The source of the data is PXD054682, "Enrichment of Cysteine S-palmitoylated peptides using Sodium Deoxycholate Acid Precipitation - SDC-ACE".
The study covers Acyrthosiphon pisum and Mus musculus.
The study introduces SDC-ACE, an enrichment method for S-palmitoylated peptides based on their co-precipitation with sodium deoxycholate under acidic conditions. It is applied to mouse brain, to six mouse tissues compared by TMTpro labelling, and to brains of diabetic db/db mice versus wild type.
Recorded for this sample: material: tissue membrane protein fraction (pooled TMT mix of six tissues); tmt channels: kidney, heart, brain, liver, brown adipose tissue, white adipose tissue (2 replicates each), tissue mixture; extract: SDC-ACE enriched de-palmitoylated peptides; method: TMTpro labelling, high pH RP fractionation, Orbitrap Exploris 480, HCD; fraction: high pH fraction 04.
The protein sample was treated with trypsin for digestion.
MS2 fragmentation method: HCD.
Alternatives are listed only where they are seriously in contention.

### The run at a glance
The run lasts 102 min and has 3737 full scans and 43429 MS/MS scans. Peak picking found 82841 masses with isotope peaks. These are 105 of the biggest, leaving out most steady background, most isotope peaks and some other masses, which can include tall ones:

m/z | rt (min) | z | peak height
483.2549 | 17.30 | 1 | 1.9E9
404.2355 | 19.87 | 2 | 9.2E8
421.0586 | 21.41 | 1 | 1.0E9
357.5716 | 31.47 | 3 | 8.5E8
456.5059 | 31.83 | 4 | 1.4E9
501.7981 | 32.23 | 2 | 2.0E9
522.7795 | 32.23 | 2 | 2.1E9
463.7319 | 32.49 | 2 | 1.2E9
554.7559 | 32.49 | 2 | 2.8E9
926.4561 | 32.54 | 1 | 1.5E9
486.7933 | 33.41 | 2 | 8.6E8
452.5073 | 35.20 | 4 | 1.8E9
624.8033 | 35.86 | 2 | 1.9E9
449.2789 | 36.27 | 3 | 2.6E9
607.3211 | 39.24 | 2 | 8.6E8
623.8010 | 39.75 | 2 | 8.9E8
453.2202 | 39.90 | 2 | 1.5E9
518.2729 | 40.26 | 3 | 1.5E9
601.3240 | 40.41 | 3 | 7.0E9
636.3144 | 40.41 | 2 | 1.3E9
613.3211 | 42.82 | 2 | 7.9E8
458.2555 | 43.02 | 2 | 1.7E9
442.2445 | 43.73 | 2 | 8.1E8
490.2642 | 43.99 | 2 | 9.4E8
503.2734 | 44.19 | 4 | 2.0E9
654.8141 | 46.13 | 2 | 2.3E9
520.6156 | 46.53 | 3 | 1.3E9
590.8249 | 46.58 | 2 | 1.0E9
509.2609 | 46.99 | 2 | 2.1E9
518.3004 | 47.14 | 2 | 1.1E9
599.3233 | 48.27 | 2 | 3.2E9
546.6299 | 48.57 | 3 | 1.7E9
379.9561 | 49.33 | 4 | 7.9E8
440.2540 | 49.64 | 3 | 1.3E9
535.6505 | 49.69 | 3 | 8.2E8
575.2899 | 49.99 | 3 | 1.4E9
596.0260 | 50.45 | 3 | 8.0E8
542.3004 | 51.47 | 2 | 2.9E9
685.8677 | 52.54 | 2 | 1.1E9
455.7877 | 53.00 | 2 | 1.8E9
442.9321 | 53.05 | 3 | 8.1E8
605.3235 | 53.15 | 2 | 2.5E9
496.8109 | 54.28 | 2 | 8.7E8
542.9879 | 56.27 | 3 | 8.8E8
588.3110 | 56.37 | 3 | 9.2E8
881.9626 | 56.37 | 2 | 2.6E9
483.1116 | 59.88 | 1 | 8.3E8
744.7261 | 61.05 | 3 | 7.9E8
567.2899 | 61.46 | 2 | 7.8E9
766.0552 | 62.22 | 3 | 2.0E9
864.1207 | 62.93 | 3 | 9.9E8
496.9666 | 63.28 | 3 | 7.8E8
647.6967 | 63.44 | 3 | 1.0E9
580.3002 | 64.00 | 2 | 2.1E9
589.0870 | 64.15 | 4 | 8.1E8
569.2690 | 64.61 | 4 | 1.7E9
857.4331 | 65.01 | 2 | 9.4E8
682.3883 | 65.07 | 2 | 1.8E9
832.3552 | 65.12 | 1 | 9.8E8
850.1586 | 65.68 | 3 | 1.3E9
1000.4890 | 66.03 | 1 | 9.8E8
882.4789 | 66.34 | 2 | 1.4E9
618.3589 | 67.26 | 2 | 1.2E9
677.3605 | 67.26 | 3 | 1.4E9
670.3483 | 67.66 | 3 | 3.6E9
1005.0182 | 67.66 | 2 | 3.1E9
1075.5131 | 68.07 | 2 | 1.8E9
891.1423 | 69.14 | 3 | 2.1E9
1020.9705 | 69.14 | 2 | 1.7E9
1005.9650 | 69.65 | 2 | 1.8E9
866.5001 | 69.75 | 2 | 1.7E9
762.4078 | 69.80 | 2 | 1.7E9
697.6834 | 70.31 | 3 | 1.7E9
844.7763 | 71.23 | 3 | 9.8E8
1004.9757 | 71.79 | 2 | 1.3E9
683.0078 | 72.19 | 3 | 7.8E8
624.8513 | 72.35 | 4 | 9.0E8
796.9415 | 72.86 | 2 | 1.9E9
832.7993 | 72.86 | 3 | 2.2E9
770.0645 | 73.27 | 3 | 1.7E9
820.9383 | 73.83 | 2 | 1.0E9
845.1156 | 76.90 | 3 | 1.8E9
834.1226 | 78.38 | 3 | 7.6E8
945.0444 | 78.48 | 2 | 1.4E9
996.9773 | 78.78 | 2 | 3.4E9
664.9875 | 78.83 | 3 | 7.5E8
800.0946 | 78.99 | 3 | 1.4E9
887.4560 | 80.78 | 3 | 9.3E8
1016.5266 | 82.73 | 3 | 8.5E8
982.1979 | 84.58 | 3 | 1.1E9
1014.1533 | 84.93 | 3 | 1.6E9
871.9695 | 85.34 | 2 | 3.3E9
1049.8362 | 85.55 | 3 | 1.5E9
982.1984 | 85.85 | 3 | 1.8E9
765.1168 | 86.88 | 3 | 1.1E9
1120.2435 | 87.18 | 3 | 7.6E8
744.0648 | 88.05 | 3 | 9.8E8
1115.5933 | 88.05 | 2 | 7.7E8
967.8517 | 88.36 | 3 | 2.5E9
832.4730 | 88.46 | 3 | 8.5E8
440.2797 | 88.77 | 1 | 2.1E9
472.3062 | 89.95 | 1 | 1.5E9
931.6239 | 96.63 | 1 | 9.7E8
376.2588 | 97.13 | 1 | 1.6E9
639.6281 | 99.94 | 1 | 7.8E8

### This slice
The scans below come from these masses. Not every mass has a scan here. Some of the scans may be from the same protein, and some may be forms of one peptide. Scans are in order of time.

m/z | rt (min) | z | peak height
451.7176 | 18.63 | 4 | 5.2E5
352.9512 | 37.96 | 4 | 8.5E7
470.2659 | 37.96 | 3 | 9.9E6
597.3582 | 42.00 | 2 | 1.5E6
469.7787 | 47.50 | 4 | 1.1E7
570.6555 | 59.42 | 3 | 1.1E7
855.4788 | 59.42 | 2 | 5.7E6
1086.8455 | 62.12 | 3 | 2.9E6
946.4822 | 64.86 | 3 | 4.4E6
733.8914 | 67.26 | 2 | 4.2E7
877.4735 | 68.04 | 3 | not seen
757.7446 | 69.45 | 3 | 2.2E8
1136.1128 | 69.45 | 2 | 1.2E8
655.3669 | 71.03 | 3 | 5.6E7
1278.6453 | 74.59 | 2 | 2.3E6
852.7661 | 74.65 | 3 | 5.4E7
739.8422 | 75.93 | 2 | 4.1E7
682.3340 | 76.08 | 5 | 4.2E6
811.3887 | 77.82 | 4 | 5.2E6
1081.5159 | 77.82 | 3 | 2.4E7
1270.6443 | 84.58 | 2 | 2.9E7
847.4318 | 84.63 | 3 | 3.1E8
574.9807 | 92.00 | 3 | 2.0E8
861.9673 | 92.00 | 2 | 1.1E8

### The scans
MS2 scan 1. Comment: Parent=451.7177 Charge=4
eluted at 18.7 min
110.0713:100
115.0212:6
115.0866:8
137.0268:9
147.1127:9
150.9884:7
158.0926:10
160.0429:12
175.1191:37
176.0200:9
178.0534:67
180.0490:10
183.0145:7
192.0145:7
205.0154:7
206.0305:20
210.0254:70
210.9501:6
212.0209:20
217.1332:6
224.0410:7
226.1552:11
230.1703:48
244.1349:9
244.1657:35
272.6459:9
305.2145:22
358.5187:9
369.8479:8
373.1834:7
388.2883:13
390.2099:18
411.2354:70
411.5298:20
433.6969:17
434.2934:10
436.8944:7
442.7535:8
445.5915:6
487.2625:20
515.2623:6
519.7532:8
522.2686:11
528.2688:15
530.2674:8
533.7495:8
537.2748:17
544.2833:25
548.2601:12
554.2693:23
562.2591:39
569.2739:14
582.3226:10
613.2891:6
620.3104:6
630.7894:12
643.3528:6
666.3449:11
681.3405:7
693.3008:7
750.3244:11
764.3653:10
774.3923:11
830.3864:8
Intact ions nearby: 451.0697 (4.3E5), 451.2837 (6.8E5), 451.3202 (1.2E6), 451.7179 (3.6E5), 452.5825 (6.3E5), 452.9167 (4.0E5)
Labelled peaks: y1 = 175.1191 | y3 = 390.2099 | y4 = 487.2625 | y4^2+ = 244.1349 | y5 = 544.2833 | y5^2+ = 272.6459 | y6 = 681.3405 | y11^2+ = 613.2891 | y12^2+ = 693.3008 | b6^2+ = 533.7495 | b7^2+ = 562.2591 | b8^2+ = 630.7894 | y1-NH3 = 158.0926 | y3-NH3 = 373.1834 | imm. H = 110.0713 | intact tag = 305.2145
ID: [+304.2071]-NC[+57.0215]SDREGHGPNTR, secure, 99%

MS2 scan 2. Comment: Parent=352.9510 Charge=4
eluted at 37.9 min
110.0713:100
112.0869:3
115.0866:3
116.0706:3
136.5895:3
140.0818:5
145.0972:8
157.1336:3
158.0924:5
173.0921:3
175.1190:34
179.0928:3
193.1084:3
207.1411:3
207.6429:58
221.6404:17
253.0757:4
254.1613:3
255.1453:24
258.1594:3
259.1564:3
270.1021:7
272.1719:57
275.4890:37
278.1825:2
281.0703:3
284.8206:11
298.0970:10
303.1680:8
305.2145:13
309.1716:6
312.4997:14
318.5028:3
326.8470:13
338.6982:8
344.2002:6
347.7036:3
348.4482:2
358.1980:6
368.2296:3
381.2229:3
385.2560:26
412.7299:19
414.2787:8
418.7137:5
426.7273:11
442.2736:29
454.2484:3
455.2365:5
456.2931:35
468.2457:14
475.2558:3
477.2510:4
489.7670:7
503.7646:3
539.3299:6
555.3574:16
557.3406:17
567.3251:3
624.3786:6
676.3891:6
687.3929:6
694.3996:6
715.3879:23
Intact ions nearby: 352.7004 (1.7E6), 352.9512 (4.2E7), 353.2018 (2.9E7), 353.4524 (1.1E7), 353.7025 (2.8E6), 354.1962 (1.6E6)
Labelled peaks: y1 = 175.1190 | y2 = 272.1719 | y2^2+ = 136.5895 | y3 = 385.2560 | y4 = 456.2931 | y5 = 557.3406 | y6 = 694.3996 | y6^2+ = 347.7036 | b1 = 442.2736 | b1^2+ = 221.6404 | b2 = 555.3574 | b2^2+ = 278.1825 | b3 = 715.3879 | b3^2+ = 358.1980 | b4^2+ = 426.7273 | b4^3+ = 284.8206 | b5^2+ = 477.2510 | b5^3+ = 318.5028 | y1-NH3 = 158.0924 | y2-H2O = 254.1613 | y2-NH3 = 255.1453 | y3-NH3 = 368.2296 | y5-H2O = 539.3299 | y6-H2O = 676.3891 | y6-H2O^2+ = 338.6982 | y7-H2O^2+ = 418.7137 | y8-H2O^2+ = 475.2558 | b5-H2O^2+ = 468.2457 | b6-H2O^2+ = 503.7646 | a1 = 414.2787 | a3 = 687.3929 | p-H2O^4+ = 348.4482 | int. TA-CO = 145.0972 | int. TA = 173.0921 | int. C[+57.0215]H-CO = 270.1021 | int. C[+57.0215]H = 298.0970 | imm. H = 110.0713 | imm. R-NH3 = 112.0869 | intact tag = 305.2145
ID: [+304.2071]-HLC[+57.0215]HTALPR, secure, 99%

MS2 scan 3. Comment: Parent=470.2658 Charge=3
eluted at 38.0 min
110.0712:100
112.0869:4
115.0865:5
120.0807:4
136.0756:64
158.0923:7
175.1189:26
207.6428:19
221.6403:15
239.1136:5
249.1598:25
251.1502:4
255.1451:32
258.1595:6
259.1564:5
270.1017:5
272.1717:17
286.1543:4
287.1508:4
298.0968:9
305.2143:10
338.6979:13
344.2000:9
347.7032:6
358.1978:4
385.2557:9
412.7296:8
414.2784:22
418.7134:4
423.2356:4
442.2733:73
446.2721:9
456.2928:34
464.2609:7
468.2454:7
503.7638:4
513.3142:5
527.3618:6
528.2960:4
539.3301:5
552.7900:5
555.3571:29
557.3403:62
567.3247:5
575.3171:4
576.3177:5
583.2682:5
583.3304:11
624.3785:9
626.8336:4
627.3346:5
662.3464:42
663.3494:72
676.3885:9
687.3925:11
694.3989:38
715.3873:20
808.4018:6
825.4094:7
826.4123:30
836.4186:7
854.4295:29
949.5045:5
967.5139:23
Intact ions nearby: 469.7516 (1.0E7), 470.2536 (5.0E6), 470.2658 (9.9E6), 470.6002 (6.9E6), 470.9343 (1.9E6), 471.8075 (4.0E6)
Same neutral mass as scan 2, in a different charge state and at about the same time. The peaks in common include that scan's b3^2+, y1, y2, y3, y4, y5, y6 and y6^2+.
Labelled peaks: y1 = 175.1189 | y2 = 272.1717 | y3 = 385.2557 | y4 = 456.2928 | y5 = 557.3403 | y6 = 694.3989 | y6^2+ = 347.7032 | y7 = 854.4295 | y8 = 967.5139 | b1 = 442.2733 | b1^2+ = 221.6403 | b2 = 555.3571 | b3 = 715.3873 | b3^2+ = 358.1978 | y1-NH3 = 158.0923 | y2-NH3 = 255.1451 | y5-H2O = 539.3301 | y6-H2O = 676.3885 | y6-H2O^2+ = 338.6979 | y7-H2O = 836.4186 | y7-H2O^2+ = 418.7134 | y8-H2O = 949.5045 | b5-H2O^2+ = 468.2454 | b6-H2O^2+ = 503.7638 | a1 = 414.2784 | a2 = 527.3618 | a3 = 687.3925 | p-H2O^3+ = 464.2609 | int. HT = 239.1136 | int. C[+57.0215]H-CO = 270.1017 | int. C[+57.0215]H = 298.0968 | int. HTAL = 423.2356 | imm. H = 110.0712 | imm. R-NH3 = 112.0869 | intact tag = 305.2143
ID: [+304.2071]-HLC[+57.0215]HTALPR, secure, 99%

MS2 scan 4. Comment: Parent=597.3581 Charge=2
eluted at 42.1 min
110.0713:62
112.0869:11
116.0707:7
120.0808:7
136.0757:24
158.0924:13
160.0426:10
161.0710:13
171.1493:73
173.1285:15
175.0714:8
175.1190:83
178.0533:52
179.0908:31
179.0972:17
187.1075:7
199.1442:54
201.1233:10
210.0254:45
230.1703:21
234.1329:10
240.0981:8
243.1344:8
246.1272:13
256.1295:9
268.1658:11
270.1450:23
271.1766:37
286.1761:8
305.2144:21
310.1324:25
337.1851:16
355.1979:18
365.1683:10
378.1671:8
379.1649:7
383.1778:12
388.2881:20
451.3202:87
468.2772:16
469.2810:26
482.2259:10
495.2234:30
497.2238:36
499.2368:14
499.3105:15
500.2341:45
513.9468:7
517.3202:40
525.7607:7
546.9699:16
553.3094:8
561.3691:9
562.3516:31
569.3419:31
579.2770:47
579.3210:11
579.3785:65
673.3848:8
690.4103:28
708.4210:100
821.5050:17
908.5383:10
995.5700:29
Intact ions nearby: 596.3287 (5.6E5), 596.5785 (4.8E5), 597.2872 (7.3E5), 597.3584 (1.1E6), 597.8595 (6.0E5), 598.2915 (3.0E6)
Labelled peaks: y1 = 451.3202 | y2 = 579.3785 | y3 = 708.4210 | y4 = 821.5050 | y5 = 908.5383 | y6 = 995.5700 | b2 = 199.1442 | b3 = 286.1761 | y2-H2O = 561.3691 | y2-NH3 = 562.3516 | y3-H2O = 690.4103 | b3-H2O = 268.1658 | b4-H2O = 355.1979 | b5-H2O = 468.2772 | a2 = 171.1493 | intact tag = 305.2144
ID: VVSSIEQK[+304.2071], secure, 99%

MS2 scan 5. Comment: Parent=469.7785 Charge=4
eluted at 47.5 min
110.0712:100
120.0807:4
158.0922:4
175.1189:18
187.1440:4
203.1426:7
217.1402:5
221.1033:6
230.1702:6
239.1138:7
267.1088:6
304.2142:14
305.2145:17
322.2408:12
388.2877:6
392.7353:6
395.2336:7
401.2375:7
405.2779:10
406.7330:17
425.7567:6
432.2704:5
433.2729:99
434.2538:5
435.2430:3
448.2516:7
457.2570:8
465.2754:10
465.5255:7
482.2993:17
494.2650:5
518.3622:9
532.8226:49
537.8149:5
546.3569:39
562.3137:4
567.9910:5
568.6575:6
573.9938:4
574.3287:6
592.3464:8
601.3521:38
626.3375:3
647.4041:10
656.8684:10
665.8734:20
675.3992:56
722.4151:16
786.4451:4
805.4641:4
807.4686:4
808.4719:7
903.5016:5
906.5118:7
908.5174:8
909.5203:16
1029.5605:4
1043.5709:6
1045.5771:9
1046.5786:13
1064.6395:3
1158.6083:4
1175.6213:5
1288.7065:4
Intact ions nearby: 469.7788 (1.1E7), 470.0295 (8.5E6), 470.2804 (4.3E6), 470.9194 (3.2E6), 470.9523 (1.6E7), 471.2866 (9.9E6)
Labelled peaks: y1 = 175.1189 | y2^2+ = 304.2142 | y2^3+ = 203.1426 | y4^2+ = 425.7567 | y5^2+ = 482.2993 | y6 = 1064.6395 | y6^2+ = 532.8226 | y7^2+ = 601.3521 | y7^3+ = 401.2375 | y8^2+ = 665.8734 | y9^2+ = 722.4151 | b1 = 433.2729 | b2 = 546.3569 | b3 = 675.3992 | b4^2+ = 406.7330 | b5^2+ = 457.2570 | y1-NH3 = 158.0922 | y7-H2O^2+ = 592.3464 | y8-H2O^2+ = 656.8684 | b5-H2O^2+ = 448.2516 | b8-H2O^2+ = 626.3375 | a1 = 405.2779 | a2 = 518.3622 | a3 = 647.4041 | p-H2O^4+ = 465.2754 | p-NH3^4+ = 465.5255 | int. HT-H2O = 221.1033 | int. HT = 239.1138 | int. EH = 267.1088 | imm. H = 110.0712 | intact tag = 305.2145
ID: [+304.2071]-QIEHTLNEK[+304.2071]R, secure, 99%

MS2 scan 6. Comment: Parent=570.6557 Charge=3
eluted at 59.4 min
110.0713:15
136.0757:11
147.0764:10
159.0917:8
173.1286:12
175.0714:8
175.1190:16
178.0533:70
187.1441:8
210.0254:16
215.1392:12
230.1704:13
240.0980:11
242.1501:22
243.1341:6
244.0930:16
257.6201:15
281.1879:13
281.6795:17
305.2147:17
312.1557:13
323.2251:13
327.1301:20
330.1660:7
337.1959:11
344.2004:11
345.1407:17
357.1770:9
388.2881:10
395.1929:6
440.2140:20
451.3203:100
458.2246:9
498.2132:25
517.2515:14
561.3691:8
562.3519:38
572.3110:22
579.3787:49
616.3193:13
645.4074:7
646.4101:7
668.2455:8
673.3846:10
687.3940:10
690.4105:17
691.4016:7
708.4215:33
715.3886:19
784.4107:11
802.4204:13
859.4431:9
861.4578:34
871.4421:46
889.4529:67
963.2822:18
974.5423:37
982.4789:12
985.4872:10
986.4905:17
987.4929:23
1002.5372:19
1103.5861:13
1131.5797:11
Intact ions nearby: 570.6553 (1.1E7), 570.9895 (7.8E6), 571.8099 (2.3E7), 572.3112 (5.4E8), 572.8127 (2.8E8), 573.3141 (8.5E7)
Against scan 4, this peptide measures about 516.24 Da heavier. The peaks in common include that scan's y1, y2 and y3. Shifted by that mass: that scan's b2 to 715.3886 (b6 here), b3 to 802.4204 (b7 here).
Labelled peaks: y1 = 451.3203 | y2 = 579.3787 | y3 = 708.4215 | b2 = 175.0714 | b4 = 517.2515 | b5 = 616.3193 | b6 = 715.3886 | b7 = 802.4204 | b8 = 889.4529 | b9 = 1002.5372 | b10 = 1131.5797 | y2-H2O = 561.3691 | y2-NH3 = 562.3519 | y2-NH3^2+ = 281.6795 | y3-H2O = 690.4105 | y3-NH3 = 691.4016 | b7-H2O = 784.4107 | b8-H2O = 871.4421 | a2 = 147.0764 | a6 = 687.3940 | a8 = 861.4578 | a9 = 974.5423 | a10 = 1103.5861 | int. IE-CO = 215.1392 | int. IE = 243.1341 | int. SIE-H2O = 312.1557 | int. SIE = 330.1660 | int. SIEQ = 458.2246 | imm. W = 159.0917 | intact tag = 305.2147
ID: SSWRVVSSIEQK[+304.2071], secure, 99%

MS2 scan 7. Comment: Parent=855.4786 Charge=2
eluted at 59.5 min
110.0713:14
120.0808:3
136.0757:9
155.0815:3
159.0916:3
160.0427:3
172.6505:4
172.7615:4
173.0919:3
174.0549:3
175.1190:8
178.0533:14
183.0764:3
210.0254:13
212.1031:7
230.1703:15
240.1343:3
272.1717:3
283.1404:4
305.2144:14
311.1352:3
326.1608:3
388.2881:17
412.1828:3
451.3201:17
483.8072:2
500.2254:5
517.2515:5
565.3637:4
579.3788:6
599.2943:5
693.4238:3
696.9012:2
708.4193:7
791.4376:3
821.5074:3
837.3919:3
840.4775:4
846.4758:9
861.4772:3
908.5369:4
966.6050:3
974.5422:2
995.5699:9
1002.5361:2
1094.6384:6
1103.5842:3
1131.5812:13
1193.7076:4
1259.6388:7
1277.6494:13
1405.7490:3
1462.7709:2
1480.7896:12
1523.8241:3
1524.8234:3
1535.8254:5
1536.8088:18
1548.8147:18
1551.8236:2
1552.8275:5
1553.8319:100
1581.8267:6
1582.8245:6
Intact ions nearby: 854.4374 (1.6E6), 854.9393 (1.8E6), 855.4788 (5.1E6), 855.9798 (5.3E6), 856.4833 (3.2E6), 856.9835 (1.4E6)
The same neutral mass as scan 6, at another charge and at about the same time. Recurring here: that scan's b4, b9, b10, y1, y2 and y3.
Labelled peaks: y1 = 451.3201 | y2 = 579.3788 | y3 = 708.4193 | y4 = 821.5074 | y5 = 908.5369 | y6 = 995.5699 | y7 = 1094.6384 | y8 = 1193.7076 | b4 = 517.2515 | b9 = 1002.5361 | b10 = 1131.5812 | b11 = 1259.6388 | b4-NH3 = 500.2254 | b5-NH3 = 599.2943 | a9 = 974.5422 | a10 = 1103.5842 | p-H2O^2+ = 846.4758 | imm. W = 159.0916 | intact tag = 305.2144
ID: SSWRVVSSIEQK[+304.2071], secure, 99%

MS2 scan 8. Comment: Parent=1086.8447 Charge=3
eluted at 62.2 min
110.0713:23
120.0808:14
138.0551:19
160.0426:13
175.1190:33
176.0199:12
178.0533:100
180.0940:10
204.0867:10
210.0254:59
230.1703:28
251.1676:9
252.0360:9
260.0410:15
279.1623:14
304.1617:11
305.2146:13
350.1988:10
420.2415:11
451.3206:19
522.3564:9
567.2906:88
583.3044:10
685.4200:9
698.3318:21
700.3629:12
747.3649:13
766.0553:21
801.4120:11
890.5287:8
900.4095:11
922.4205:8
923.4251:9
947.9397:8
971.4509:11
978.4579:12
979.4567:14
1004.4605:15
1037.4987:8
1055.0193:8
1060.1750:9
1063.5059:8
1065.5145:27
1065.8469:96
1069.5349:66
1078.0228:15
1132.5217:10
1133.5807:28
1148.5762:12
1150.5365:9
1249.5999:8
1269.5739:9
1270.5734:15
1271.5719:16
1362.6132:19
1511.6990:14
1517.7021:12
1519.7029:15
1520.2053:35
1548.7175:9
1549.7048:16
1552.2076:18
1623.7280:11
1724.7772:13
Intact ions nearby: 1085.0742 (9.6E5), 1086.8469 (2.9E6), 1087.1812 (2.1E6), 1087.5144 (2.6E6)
Labelled peaks: y1 = 175.1190 | y2 = 304.1617 | y6 = 747.3649 | y9 = 1004.4605 | y10 = 1132.5217 | y12 = 1362.6132 | y14 = 1548.7175 | b2 = 583.3044 | b3 = 698.3318 | b5 = 900.4095 | b6 = 971.4509 | p-CH4SO^3+ = 1065.5145 | intact tag = 305.2146 | p-CH4SO^3+ isotope = 1065.8469
ID: [+304.2071]-YDDMAAC[+57.0215]M[+15.9949]K[+304.2071]SVTEQGAELSNEER, probable, 90%

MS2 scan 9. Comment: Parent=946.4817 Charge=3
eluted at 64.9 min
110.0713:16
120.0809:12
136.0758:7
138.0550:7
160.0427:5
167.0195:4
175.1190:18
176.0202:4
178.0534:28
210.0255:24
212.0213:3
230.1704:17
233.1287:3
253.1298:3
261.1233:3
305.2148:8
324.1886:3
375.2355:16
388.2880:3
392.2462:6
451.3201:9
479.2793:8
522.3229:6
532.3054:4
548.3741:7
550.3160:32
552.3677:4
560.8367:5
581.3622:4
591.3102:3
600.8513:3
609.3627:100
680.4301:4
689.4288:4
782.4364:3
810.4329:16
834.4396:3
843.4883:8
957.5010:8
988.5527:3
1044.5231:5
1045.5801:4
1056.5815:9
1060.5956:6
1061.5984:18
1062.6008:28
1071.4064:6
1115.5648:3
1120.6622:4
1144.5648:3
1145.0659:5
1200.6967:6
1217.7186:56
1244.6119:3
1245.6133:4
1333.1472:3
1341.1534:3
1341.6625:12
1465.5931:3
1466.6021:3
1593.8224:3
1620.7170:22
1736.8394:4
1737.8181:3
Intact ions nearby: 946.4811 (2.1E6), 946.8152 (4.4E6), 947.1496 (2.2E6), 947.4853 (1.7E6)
Labelled peaks: y1 = 175.1190 | y3 = 375.2355 | y5 = 591.3102 | y7 = 1120.6622 | y7^2+ = 560.8367 | y8 = 1217.7186 | y8^2+ = 609.3627 | y11 = 1593.8224 | y17^2+ = 1144.5648 | b1 = 392.2462 | b2 = 479.2793 | b3 = 550.3160 | b5 = 810.4329 | b6 = 957.5010 | b8 = 1115.5648 | b9 = 1244.6119 | b12 = 1620.7170 | y8-NH3 = 1200.6967 | y8-NH3^2+ = 600.8513 | b3-H2O = 532.3054 | a3 = 522.3229 | a5 = 782.4364 | int. PY-CO = 233.1287 | int. PY = 261.1233 | int. PPK[+304.2071]TD = 843.4883 | imm. F = 120.0809 | imm. Y = 136.0758 | intact tag = 305.2148 | y17^2+ isotope = 1145.0659 | b9 isotope = 1245.6133
ID: [+304.2071]-SSAPYFSAEC[+57.0215]TDPPK[+304.2071]TDLSR, secure, 99%

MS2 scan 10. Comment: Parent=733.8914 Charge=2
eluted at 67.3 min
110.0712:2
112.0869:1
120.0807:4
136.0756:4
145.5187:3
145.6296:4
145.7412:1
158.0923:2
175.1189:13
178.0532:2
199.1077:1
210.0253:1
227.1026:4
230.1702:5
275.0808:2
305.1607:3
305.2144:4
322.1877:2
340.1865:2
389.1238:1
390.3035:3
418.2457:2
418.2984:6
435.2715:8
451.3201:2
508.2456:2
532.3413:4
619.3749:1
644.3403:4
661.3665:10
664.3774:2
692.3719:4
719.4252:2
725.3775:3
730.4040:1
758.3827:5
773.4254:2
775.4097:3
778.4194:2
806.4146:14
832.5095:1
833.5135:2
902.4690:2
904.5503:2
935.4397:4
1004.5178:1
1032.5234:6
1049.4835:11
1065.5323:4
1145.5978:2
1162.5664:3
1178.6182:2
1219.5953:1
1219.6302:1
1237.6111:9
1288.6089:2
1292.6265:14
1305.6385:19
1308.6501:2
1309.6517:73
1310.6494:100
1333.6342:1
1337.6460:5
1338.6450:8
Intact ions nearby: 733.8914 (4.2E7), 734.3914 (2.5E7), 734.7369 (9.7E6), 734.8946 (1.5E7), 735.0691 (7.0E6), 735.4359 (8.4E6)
Labelled peaks: y1 = 175.1189 | y2 = 322.1877 | y3 = 435.2715 | y5 = 661.3665 | y6 = 775.4097 | y7 = 935.4397 | y8 = 1049.4835 | b1 = 418.2984 | b2 = 532.3413 | b3 = 692.3719 | b4 = 806.4146 | b7 = 1145.5978 | y1-NH3 = 158.0923 | y2-NH3 = 305.1607 | y3-NH3 = 418.2457 | y5-NH3 = 644.3403 | y6-NH3 = 758.3827 | a1 = 390.3035 | a3 = 664.3774 | a4 = 778.4194 | p-NH3^2+ = 725.3775 | int. PEL = 340.1865 | int. NC[+57.0215]N = 389.1238 | imm. R-NH3 = 112.0869 | imm. F = 120.0807 | intact tag = 305.2144
ID: [+304.2071]-LNC[+57.0215]NPELFR, secure, 99%

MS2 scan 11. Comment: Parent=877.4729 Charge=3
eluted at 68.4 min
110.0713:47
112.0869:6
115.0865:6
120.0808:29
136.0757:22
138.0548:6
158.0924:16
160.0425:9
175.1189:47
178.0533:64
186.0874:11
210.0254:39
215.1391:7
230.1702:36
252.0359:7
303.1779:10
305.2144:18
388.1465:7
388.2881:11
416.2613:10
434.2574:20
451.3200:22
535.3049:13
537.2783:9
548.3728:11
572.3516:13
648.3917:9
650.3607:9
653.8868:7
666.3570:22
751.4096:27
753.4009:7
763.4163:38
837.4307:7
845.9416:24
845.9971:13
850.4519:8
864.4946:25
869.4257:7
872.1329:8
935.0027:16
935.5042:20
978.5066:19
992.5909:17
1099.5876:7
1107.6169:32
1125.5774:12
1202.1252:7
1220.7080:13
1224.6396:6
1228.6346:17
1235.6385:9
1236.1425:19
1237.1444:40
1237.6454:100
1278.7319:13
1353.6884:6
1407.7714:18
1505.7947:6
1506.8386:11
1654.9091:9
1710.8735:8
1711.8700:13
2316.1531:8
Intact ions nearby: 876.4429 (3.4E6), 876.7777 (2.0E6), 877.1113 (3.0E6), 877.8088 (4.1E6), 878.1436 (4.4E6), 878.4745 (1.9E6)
Labelled peaks: y1 = 175.1189 | y2 = 303.1779 | y3 = 416.2613 | y5 = 572.3516 | y8 = 1278.7319 | y9 = 1407.7714 | y10 = 1506.8386 | y13^2+ = 935.0027 | b1 = 434.2574 | b2 = 535.3049 | b3 = 648.3917 | y1-NH3 = 158.0924 | int. C[+57.0215]K[+304.2071]G = 650.3607 | imm. R-NH3 = 112.0869 | imm. F = 120.0808 | intact tag = 305.2144 | y13^2+ isotope = 935.5042
ID: [+304.2071]-ETLNSQFVENC[+57.0215]K[+304.2071]GVIQR, probable, 90%

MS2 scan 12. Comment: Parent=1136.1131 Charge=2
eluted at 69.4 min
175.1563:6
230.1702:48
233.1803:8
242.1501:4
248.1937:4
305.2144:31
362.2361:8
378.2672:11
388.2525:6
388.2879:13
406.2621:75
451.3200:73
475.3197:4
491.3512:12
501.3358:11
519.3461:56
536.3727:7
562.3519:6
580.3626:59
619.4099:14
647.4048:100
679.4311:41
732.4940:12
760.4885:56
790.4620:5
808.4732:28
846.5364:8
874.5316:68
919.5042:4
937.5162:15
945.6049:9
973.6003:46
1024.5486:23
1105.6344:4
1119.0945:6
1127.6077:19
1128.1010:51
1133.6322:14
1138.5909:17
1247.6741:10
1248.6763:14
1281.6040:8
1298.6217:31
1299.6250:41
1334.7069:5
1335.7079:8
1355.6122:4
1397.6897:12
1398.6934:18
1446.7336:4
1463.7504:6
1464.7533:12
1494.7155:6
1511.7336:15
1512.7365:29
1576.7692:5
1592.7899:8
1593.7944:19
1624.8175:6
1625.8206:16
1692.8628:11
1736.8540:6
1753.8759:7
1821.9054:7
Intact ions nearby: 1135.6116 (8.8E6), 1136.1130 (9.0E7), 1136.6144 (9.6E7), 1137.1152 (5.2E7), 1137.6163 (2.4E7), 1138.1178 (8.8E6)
Labelled peaks: y1 = 451.3200 | y2 = 580.3626 | y3 = 679.4311 | y4 = 808.4732 | y5 = 937.5162 | y6 = 1024.5486 | y7 = 1138.5909 | y8 = 1298.6217 | y9 = 1397.6897 | y10 = 1511.7336 | y11 = 1624.8175 | b1 = 406.2621 | b2 = 519.3461 | b3 = 647.4048 | b4 = 760.4885 | b5 = 874.5316 | b6 = 973.6003 | b7 = 1133.6322 | b8 = 1247.6741 | b9 = 1334.7069 | b10 = 1463.7504 | b11 = 1592.7899 | y2-H2O = 562.3519 | y4-H2O = 790.4620 | y5-H2O = 919.5042 | y8-NH3 = 1281.6040 | y10-NH3 = 1494.7155 | b2-H2O = 501.3358 | b10-NH3 = 1446.7336 | a1 = 378.2672 | a2 = 491.3512 | a3 = 619.4099 | a4 = 732.4940 | a5 = 846.5364 | a6 = 945.6049 | a7 = 1105.6344 | p-NH3^2+ = 1127.6077 | int. IQ = 242.1501 | intact tag = 305.2144 | b8 isotope = 1248.6763 | y8 isotope = 1299.6250 | b9 isotope = 1335.7079 | y9 isotope = 1398.6934
ID: [+304.2071]-TIQLNVC[+57.0215]NSEEVEK[+304.2071], secure, 99%

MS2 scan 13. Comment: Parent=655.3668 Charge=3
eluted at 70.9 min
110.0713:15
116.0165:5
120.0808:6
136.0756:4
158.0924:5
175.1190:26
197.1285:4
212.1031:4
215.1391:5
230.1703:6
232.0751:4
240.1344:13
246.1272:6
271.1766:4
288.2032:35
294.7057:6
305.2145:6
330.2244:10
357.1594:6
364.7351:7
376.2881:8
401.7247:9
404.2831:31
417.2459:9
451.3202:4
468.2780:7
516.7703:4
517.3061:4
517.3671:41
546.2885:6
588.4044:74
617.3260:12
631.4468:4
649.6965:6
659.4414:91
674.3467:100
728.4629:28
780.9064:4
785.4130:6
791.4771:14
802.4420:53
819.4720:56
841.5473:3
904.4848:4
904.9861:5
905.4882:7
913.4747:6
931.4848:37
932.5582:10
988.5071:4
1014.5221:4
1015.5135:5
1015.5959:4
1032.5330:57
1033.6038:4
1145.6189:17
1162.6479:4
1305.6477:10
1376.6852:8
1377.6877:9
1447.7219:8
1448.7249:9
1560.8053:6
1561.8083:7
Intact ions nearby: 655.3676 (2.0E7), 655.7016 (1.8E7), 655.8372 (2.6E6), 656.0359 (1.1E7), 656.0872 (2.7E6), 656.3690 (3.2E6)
Labelled peaks: y1 = 175.1190 | y2 = 288.2032 | y8 = 1032.5330 | y8^2+ = 516.7703 | y9 = 1145.6189 | y10 = 1305.6477 | y12 = 1560.8053 | y12^2+ = 780.9064 | b1 = 404.2831 | b3 = 659.4414 | b3^2+ = 330.2244 | b4 = 819.4720 | b5 = 932.5582 | y1-NH3 = 158.0924 | y2-NH3 = 271.1766 | y8-H2O = 1014.5221 | b4-NH3 = 802.4420 | b4-NH3^2+ = 401.7247 | a1 = 376.2881 | a3 = 631.4468 | p-NH3^3+ = 649.6965 | imm. F = 120.0808 | imm. Y = 136.0756 | intact tag = 305.2145 | y12 isotope = 1561.8083
ID: [+304.2071]-VVRC[+57.0215]LYFADTFLR, favoured, 80%

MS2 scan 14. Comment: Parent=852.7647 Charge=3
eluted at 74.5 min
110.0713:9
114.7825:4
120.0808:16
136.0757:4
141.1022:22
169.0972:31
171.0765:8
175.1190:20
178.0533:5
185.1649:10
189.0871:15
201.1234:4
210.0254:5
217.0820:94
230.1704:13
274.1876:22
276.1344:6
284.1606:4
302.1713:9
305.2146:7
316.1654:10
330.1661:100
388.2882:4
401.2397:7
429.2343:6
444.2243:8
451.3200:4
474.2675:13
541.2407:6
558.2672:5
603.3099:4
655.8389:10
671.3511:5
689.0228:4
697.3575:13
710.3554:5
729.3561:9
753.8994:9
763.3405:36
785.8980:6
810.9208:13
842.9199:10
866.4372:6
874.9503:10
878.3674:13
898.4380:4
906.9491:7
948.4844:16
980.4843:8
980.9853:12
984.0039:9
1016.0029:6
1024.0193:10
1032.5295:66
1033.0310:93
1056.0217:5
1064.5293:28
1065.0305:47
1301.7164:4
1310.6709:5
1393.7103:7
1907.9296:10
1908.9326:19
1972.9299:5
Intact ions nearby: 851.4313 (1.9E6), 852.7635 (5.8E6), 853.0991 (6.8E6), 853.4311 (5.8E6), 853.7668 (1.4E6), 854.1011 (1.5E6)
Labelled peaks: y1 = 175.1190 | y2 = 274.1876 | y4 = 474.2675 | y5 = 603.3099 | y6 = 763.3405 | y7 = 878.3674 | y8 = 1310.6709 | y8^2+ = 655.8389 | y9^2+ = 729.3561 | y10^2+ = 785.8980 | y11^2+ = 842.9199 | y12^2+ = 906.9491 | y13^2+ = 980.4843 | y14^2+ = 1016.0029 | y15^2+ = 1064.5293 | b2 = 217.0820 | b3 = 330.1661 | b4 = 429.2343 | y9-CH4SO = 1393.7103 | y9-CH4SO^2+ = 697.3575 | y10-CH4SO^2+ = 753.8994 | y11-CH4SO^2+ = 810.9208 | y12-CH4SO^2+ = 874.9503 | y12-NH3^2+ = 898.4380 | y13-CH4SO^2+ = 948.4844 | y14-CH4SO^2+ = 984.0039 | y15-CH4SO^2+ = 1032.5295 | y15-NH3^2+ = 1056.0217 | a2 = 189.0871 | a3 = 302.1713 | a4 = 401.2397 | int. PA-CO = 141.1022 | int. PA = 169.0972 | int. FQ = 276.1344 | int. PAF = 316.1654 | int. PAFQ = 444.2243 | int. PAFQN = 558.2672 | int. PAFQNL = 671.3511 | imm. F = 120.0808 | intact tag = 305.2146 | y13^2+ isotope = 980.9853 | y15-CH4SO^2+ isotope = 1033.0310 | y15^2+ isotope = 1065.0305
ID: TDLVPAFQNLM[+15.9949]K[+304.2071]DC[+57.0215]EAEVR, secure, 99%

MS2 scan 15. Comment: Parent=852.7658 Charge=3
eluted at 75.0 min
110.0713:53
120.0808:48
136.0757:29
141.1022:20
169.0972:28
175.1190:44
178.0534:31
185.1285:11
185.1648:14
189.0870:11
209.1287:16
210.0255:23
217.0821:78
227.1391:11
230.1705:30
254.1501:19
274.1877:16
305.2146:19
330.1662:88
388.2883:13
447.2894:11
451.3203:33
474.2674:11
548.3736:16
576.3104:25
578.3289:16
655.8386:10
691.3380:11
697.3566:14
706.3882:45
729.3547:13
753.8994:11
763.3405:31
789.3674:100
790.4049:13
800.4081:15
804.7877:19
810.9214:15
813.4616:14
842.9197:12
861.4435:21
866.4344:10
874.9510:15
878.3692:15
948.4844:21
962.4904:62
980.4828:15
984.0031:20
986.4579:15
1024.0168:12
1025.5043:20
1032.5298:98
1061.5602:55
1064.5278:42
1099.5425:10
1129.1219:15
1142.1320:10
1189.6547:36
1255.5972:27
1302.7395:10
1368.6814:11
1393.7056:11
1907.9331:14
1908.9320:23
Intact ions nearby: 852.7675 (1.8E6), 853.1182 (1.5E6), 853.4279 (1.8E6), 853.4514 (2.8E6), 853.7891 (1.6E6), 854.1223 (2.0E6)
Same precursor as scan 14. Recurring here: scan 14's y4, y6, y7, y8^2+, y9^2+, y11^2+, y13^2+ and y15^2+.
Labelled peaks: y1 = 175.1190 | y2 = 274.1877 | y4 = 474.2674 | y6 = 763.3405 | y7 = 878.3692 | y8^2+ = 655.8386 | y9^2+ = 729.3547 | y11^2+ = 842.9197 | y13^2+ = 980.4828 | y15^2+ = 1064.5278 | b2 = 217.0821 | b3 = 330.1662 | y9-CH4SO = 1393.7056 | y9-CH4SO^2+ = 697.3566 | y11-CH4SO^2+ = 810.9214 | y13-CH4SO^2+ = 948.4844 | y15-CH4SO^2+ = 1032.5298 | a2 = 189.0870 | imm. F = 120.0808 | intact tag = 305.2146
ID: TDLVPAFQNLM[+15.9949]K[+304.2071]DC[+57.0215]EAEVR, secure, 99%

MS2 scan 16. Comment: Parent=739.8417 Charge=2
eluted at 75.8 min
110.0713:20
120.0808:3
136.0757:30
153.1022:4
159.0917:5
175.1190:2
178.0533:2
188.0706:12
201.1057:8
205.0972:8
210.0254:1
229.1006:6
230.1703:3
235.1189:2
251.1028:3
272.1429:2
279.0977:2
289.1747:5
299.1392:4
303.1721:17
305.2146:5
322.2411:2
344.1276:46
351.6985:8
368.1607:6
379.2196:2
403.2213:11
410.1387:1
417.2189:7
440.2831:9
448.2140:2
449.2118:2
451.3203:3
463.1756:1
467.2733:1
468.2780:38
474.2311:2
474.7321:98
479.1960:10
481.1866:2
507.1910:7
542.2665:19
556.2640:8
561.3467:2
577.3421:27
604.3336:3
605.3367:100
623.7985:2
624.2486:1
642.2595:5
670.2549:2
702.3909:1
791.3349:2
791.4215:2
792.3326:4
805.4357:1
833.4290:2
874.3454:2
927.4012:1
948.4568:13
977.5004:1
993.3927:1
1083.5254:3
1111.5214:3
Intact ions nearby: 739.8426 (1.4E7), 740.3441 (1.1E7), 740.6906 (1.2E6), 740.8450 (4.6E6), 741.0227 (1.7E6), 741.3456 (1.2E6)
Labelled peaks: y1 = 205.0972 | y2 = 368.1607 | y6 = 874.3454 | b1 = 468.2780 | b2 = 605.3367 | b3 = 702.3909 | b4 = 833.4290 | b4^2+ = 417.2189 | b5 = 948.4568 | b5^2+ = 474.7321 | b6 = 1111.5214 | b6^2+ = 556.2640 | y7-H2O = 993.3927 | a1 = 440.2831 | a2 = 577.3421 | a4 = 805.4357 | a6 = 1083.5254 | int. PM-CO = 201.1057 | int. PM = 229.1006 | int. HP = 235.1189 | int. DY-CO = 251.1028 | int. DY = 279.0977 | int. PMD = 344.1276 | int. MDY = 410.1387 | int. HPMD = 481.1866 | int. PMDY = 507.1910 | int. PMDYY = 670.2549 | imm. H = 110.0713 | imm. Y = 136.0757 | imm. W = 159.0917 | intact tag = 305.2146
ID: [+304.2071]-YHPMDYYW, secure, 99%

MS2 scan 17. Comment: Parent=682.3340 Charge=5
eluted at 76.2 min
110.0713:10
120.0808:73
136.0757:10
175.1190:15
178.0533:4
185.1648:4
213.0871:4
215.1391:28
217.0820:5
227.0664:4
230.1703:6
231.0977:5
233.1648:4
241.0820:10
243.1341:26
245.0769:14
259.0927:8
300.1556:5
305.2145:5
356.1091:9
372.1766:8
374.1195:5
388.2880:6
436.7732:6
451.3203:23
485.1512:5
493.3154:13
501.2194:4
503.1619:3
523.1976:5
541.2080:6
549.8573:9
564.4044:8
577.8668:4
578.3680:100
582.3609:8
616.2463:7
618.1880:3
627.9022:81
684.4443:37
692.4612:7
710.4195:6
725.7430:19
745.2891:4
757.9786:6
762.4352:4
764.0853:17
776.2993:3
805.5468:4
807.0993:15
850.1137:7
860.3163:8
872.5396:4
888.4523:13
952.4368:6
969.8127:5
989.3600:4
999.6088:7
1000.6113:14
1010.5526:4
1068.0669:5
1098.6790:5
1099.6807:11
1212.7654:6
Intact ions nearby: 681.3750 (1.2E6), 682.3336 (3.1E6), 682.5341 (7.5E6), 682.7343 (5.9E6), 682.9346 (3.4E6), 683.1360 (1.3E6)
Labelled peaks: y1 = 175.1190 | y4 = 872.5396 | y4^2+ = 436.7732 | y5^2+ = 493.3154 | y6^2+ = 549.8573 | y7^2+ = 578.3680 | y8^2+ = 627.9022 | y9^2+ = 684.4443 | y10^2+ = 757.9786 | y16^3+ = 725.7430 | y17^3+ = 764.0853 | y18^3+ = 807.0993 | y19^3+ = 850.1137 | y20^3+ = 888.4523 | y22^3+ = 969.8127 | b2 = 243.1341 | b3 = 372.1766 | b4 = 501.2194 | b5 = 616.2463 | b6 = 745.2891 | b7 = 860.3163 | b8 = 989.3600 | a2 = 215.1391 | int. ED-CO = 217.0820 | int. ED-H2O = 227.0664 | int. EE-CO = 231.0977 | int. EE-H2O = 241.0820 | int. ED = 245.0769 | int. EE = 259.0927 | int. EED-H2O = 356.1091 | int. EED = 374.1195 | int. EEED = 503.1619 | imm. H = 110.0713 | imm. F = 120.0808 | intact tag = 305.2145
ID: LEEEDEDEEDGERGC[+57.0215]TFLVGLIQK[+304.2071]HR, secure, 99%

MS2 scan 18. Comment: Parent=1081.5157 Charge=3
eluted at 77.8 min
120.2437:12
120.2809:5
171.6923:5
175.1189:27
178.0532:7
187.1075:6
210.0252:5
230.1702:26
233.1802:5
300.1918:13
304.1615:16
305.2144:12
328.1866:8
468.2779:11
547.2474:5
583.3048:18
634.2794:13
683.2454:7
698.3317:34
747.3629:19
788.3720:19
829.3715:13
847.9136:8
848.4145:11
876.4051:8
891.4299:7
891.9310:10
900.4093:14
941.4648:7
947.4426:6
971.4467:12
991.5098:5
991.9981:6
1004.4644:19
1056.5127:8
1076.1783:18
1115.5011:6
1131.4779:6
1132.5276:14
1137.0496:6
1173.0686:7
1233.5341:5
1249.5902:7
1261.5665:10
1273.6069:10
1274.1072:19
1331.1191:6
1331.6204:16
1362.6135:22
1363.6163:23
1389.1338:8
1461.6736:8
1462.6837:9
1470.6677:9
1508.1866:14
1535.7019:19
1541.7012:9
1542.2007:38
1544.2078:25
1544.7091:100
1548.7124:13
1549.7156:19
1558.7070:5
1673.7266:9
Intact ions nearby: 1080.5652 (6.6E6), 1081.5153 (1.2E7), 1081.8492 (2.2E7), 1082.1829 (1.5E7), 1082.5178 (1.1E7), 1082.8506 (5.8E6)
Relative to scan 8, the neutral mass is about 15.99 Da lighter. Shared peaks include scan 8's b6, y1, y2, y6, y9, y10, y12 and y14.
Labelled peaks: y1 = 175.1189 | y2 = 304.1615 | y4 = 547.2474 | y5 = 634.2794 | y6 = 747.3629 | y7 = 876.4051 | y8 = 947.4426 | y9 = 1004.4644 | y10 = 1132.5276 | y11 = 1261.5665 | y12 = 1362.6135 | y13 = 1461.6736 | y14 = 1548.7124 | b1 = 468.2779 | b2 = 583.3048 | b3 = 698.3317 | b4 = 829.3715 | b5 = 900.4093 | b6 = 971.4467 | b7 = 1131.4779 | b9^2+ = 847.9136 | b10^2+ = 891.4299 | y10-NH3 = 1115.5011 | intact tag = 305.2144 | b9^2+ isotope = 848.4145 | b10^2+ isotope = 891.9310 | y12 isotope = 1363.6163 | y13 isotope = 1462.6837 | y14 isotope = 1549.7156
ID: [+304.2071]-YDDMAAC[+57.0215]MK[+304.2071]SVTEQGAELSNEER, secure, 99%

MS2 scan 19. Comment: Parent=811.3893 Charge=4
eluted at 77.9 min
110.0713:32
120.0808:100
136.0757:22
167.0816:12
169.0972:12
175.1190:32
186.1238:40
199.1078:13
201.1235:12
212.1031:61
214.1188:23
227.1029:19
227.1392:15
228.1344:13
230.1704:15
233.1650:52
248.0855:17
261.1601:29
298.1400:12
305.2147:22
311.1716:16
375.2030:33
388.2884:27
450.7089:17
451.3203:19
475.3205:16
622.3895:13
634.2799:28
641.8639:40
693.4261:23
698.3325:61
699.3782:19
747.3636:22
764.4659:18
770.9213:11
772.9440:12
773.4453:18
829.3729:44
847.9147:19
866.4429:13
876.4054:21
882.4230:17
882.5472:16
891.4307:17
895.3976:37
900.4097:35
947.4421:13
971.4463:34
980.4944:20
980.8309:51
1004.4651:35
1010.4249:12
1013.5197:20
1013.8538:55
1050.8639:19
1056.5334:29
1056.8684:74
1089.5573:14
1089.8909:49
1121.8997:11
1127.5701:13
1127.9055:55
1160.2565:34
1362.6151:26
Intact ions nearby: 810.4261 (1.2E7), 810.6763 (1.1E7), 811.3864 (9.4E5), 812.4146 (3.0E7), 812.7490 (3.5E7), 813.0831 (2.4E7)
The same neutral mass as scan 18, in a different charge state and at about the same time. Shared peaks include scan 18's b10^2+, y1, y5, y6, y7, y8, y9 and y12.
Labelled peaks: y1 = 175.1190 | y5 = 634.2799 | y6 = 747.3636 | y7 = 876.4054 | y8 = 947.4421 | y9 = 1004.4651 | y12 = 1362.6151 | y16^2+ = 1056.5334 | b3 = 698.3325 | b4 = 829.3729 | b5 = 900.4097 | b6 = 971.4463 | b9^2+ = 847.9147 | b10^2+ = 891.4307 | b10-H2O^2+ = 882.4230 | imm. Y = 136.0757 | intact tag = 305.2147
ID: [+304.2071]-YDDMAAC[+57.0215]MK[+304.2071]SVTEQGAELSNEER, secure, 99%

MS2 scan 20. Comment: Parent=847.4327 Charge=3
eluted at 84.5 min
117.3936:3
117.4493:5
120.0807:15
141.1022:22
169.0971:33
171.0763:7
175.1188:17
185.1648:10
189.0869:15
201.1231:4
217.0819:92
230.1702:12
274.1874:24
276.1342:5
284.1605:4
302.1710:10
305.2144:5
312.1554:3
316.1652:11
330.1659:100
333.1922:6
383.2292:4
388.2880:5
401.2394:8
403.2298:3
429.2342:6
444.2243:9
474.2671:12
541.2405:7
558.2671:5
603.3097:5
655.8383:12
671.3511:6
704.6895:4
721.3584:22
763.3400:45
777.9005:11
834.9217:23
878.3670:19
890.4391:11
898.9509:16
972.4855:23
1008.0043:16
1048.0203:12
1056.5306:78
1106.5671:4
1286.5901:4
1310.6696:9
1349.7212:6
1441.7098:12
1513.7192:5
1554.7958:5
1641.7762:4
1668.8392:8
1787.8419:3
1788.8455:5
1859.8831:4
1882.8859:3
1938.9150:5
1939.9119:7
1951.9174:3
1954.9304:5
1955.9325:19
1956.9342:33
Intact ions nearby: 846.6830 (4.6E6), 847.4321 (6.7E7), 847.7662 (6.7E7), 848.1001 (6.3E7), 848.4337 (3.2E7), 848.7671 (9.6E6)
Against scan 14, the neutral mass is about 16.00 Da lighter. Shared peaks include that scan's y1, y2, y4, y5, y6, y7, y8 and y8^2+. Moved by the same mass, divided by the ion's charge: that scan's y9^2+ to 721.3584, y10^2+ to 777.9005, y11^2+ to 834.9217, y12^2+ to 898.9509, y13^2+ to 972.4855.
Labelled peaks: y1 = 175.1188 | y2 = 274.1874 | y3 = 403.2298 | y4 = 474.2671 | y5 = 603.3097 | y6 = 763.3400 | y7 = 878.3670 | y8 = 1310.6696 | y8^2+ = 655.8383 | y9 = 1441.7098 | y9^2+ = 721.3584 | y10 = 1554.7958 | y10^2+ = 777.9005 | y11 = 1668.8392 | y11^2+ = 834.9217 | y12^2+ = 898.9509 | y13^2+ = 972.4855 | y14^2+ = 1008.0043 | y15^2+ = 1056.5306 | b2 = 217.0819 | b3 = 330.1659 | b4 = 429.2342 | y12-NH3^2+ = 890.4391 | y15-NH3^2+ = 1048.0203 | b3-H2O = 312.1554 | a2 = 189.0869 | a3 = 302.1710 | a4 = 401.2394 | int. PA-CO = 141.1022 | int. PA = 169.0971 | int. FQ = 276.1342 | int. PAF = 316.1652 | int. PAFQ = 444.2243 | int. PAFQN = 558.2671 | int. PAFQNL = 671.3511 | imm. F = 120.0807 | intact tag = 305.2144
ID: TDLVPAFQNLMK[+304.2071]DC[+57.0215]EAEVR, secure, 99%

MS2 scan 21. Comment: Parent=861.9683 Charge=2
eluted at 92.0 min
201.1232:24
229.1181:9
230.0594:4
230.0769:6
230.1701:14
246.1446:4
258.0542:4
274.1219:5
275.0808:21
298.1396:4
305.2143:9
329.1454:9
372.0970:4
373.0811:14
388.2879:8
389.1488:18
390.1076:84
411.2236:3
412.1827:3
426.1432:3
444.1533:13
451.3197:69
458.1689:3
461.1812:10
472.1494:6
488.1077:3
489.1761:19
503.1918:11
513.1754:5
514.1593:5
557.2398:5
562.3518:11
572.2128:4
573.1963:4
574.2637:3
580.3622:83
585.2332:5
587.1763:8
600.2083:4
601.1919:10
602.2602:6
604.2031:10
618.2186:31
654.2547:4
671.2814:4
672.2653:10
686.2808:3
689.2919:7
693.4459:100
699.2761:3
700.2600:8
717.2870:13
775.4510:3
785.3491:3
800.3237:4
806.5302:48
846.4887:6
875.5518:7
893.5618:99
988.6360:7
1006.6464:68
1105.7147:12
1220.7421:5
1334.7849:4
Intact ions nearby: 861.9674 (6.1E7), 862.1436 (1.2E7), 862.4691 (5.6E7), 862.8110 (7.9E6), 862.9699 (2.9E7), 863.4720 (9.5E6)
Labelled peaks: y1 = 451.3197 | y2 = 580.3622 | y3 = 693.4459 | y4 = 806.5302 | y5 = 893.5618 | y6 = 1006.6464 | y7 = 1105.7147 | y8 = 1220.7421 | y9 = 1334.7849 | b2 = 229.1181 | b3 = 389.1488 | b4 = 503.1918 | b5 = 618.2186 | b6 = 717.2870 | y2-H2O = 562.3518 | y5-H2O = 875.5518 | y6-H2O = 988.6360 | b5-H2O = 600.2083 | b5-NH3 = 601.1919 | b6-H2O = 699.2761 | b6-NH3 = 700.2600 | a2 = 201.1232 | a6 = 689.2919 | int. ND = 230.0769 | int. IC[+57.0215] = 274.1219 | int. C[+57.0215]N = 275.0808 | int. NDV = 329.1454 | int. C[+57.0215]ND = 390.1076 | int. C[+57.0215]NDV = 489.1761 | intact tag = 305.2143
ID: DIC[+57.0215]NDVLSLLEK[+304.2071], secure, 99%

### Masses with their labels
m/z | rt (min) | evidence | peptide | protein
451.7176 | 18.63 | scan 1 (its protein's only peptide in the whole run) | [+304.2071]-NC[+57.0215]SDREGHGPNTR | Atxn2 (rests on one peptide)
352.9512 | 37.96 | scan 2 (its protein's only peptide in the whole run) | [+304.2071]-HLC[+57.0215]HTALPR | Wasf1 (rests on one peptide)
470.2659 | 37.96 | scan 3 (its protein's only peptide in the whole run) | [+304.2071]-HLC[+57.0215]HTALPR | Wasf1 (rests on one peptide)
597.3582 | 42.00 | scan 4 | VVSSIEQK[+304.2071] | Ywhaz
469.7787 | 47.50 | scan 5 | [+304.2071]-QIEHTLNEK[+304.2071]R | Prkaca (or a close relative)
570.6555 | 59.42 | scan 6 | SSWRVVSSIEQK[+304.2071] | Ywhaz
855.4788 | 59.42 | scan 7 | SSWRVVSSIEQK[+304.2071] | Ywhaz
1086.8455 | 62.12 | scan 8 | [+304.2071]-YDDMAAC[+57.0215]M[+15.9949]K[+304.2071]SVTEQGAELSNEER | Ywhaz
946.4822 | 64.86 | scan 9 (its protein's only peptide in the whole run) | [+304.2071]-SSAPYFSAEC[+57.0215]TDPPK[+304.2071]TDLSR | Tbck (rests on one peptide)
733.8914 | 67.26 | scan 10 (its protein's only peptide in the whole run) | [+304.2071]-LNC[+57.0215]NPELFR | Sec24a (rests on one peptide)
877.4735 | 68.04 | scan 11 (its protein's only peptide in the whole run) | [+304.2071]-ETLNSQFVENC[+57.0215]K[+304.2071]GVIQR | Mul1 (rests on one peptide)
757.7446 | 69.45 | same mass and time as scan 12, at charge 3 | [+304.2071]-TIQLNVC[+57.0215]NSEEVEK[+304.2071] | Bdh1
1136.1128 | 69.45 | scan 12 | [+304.2071]-TIQLNVC[+57.0215]NSEEVEK[+304.2071] | Bdh1
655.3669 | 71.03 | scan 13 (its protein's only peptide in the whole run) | [+304.2071]-VVRC[+57.0215]LYFADTFLR (uncertain) | Llgl1, if the peptide is right (rests on one peptide)
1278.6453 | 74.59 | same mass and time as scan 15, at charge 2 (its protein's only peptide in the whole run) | TDLVPAFQNLM[+15.9949]K[+304.2071]DC[+57.0215]EAEVR | Ppp2r1a (rests on one peptide)
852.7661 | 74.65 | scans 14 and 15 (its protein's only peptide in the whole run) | TDLVPAFQNLM[+15.9949]K[+304.2071]DC[+57.0215]EAEVR | Ppp2r1a (rests on one peptide)
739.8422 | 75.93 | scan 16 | [+304.2071]-YHPMDYYW | Bdh1
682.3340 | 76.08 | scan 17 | LEEEDEDEEDGERGC[+57.0215]TFLVGLIQK[+304.2071]HR | Capn2
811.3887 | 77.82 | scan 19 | [+304.2071]-YDDMAAC[+57.0215]MK[+304.2071]SVTEQGAELSNEER | Ywhaz
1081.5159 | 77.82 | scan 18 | [+304.2071]-YDDMAAC[+57.0215]MK[+304.2071]SVTEQGAELSNEER | Ywhaz
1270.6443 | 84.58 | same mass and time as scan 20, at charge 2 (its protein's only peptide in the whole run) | TDLVPAFQNLMK[+304.2071]DC[+57.0215]EAEVR | Ppp2r1a (rests on one peptide)
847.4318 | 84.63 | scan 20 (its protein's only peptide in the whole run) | TDLVPAFQNLMK[+304.2071]DC[+57.0215]EAEVR | Ppp2r1a (rests on one peptide)
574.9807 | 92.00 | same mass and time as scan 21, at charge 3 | DIC[+57.0215]NDVLSLLEK[+304.2071] | Ywhaz
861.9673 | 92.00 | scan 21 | DIC[+57.0215]NDVLSLLEK[+304.2071] | Ywhaz

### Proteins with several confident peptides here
- Scans 4, 6, 7, 8, 18, 19 and 21: 4 peptides of 14-3-3 protein zeta/delta (Ywhaz, P63101). These scans cover residues 19-41, 57-68 and 92-103 of its 245 residues.
- Scans 12 and 16: 2 peptides of D-beta-hydroxybutyrate dehydrogenase, mitochondrial (Bdh1, Q80XN0). These scans cover residues 109-122 and 315-322 of its 343 residues.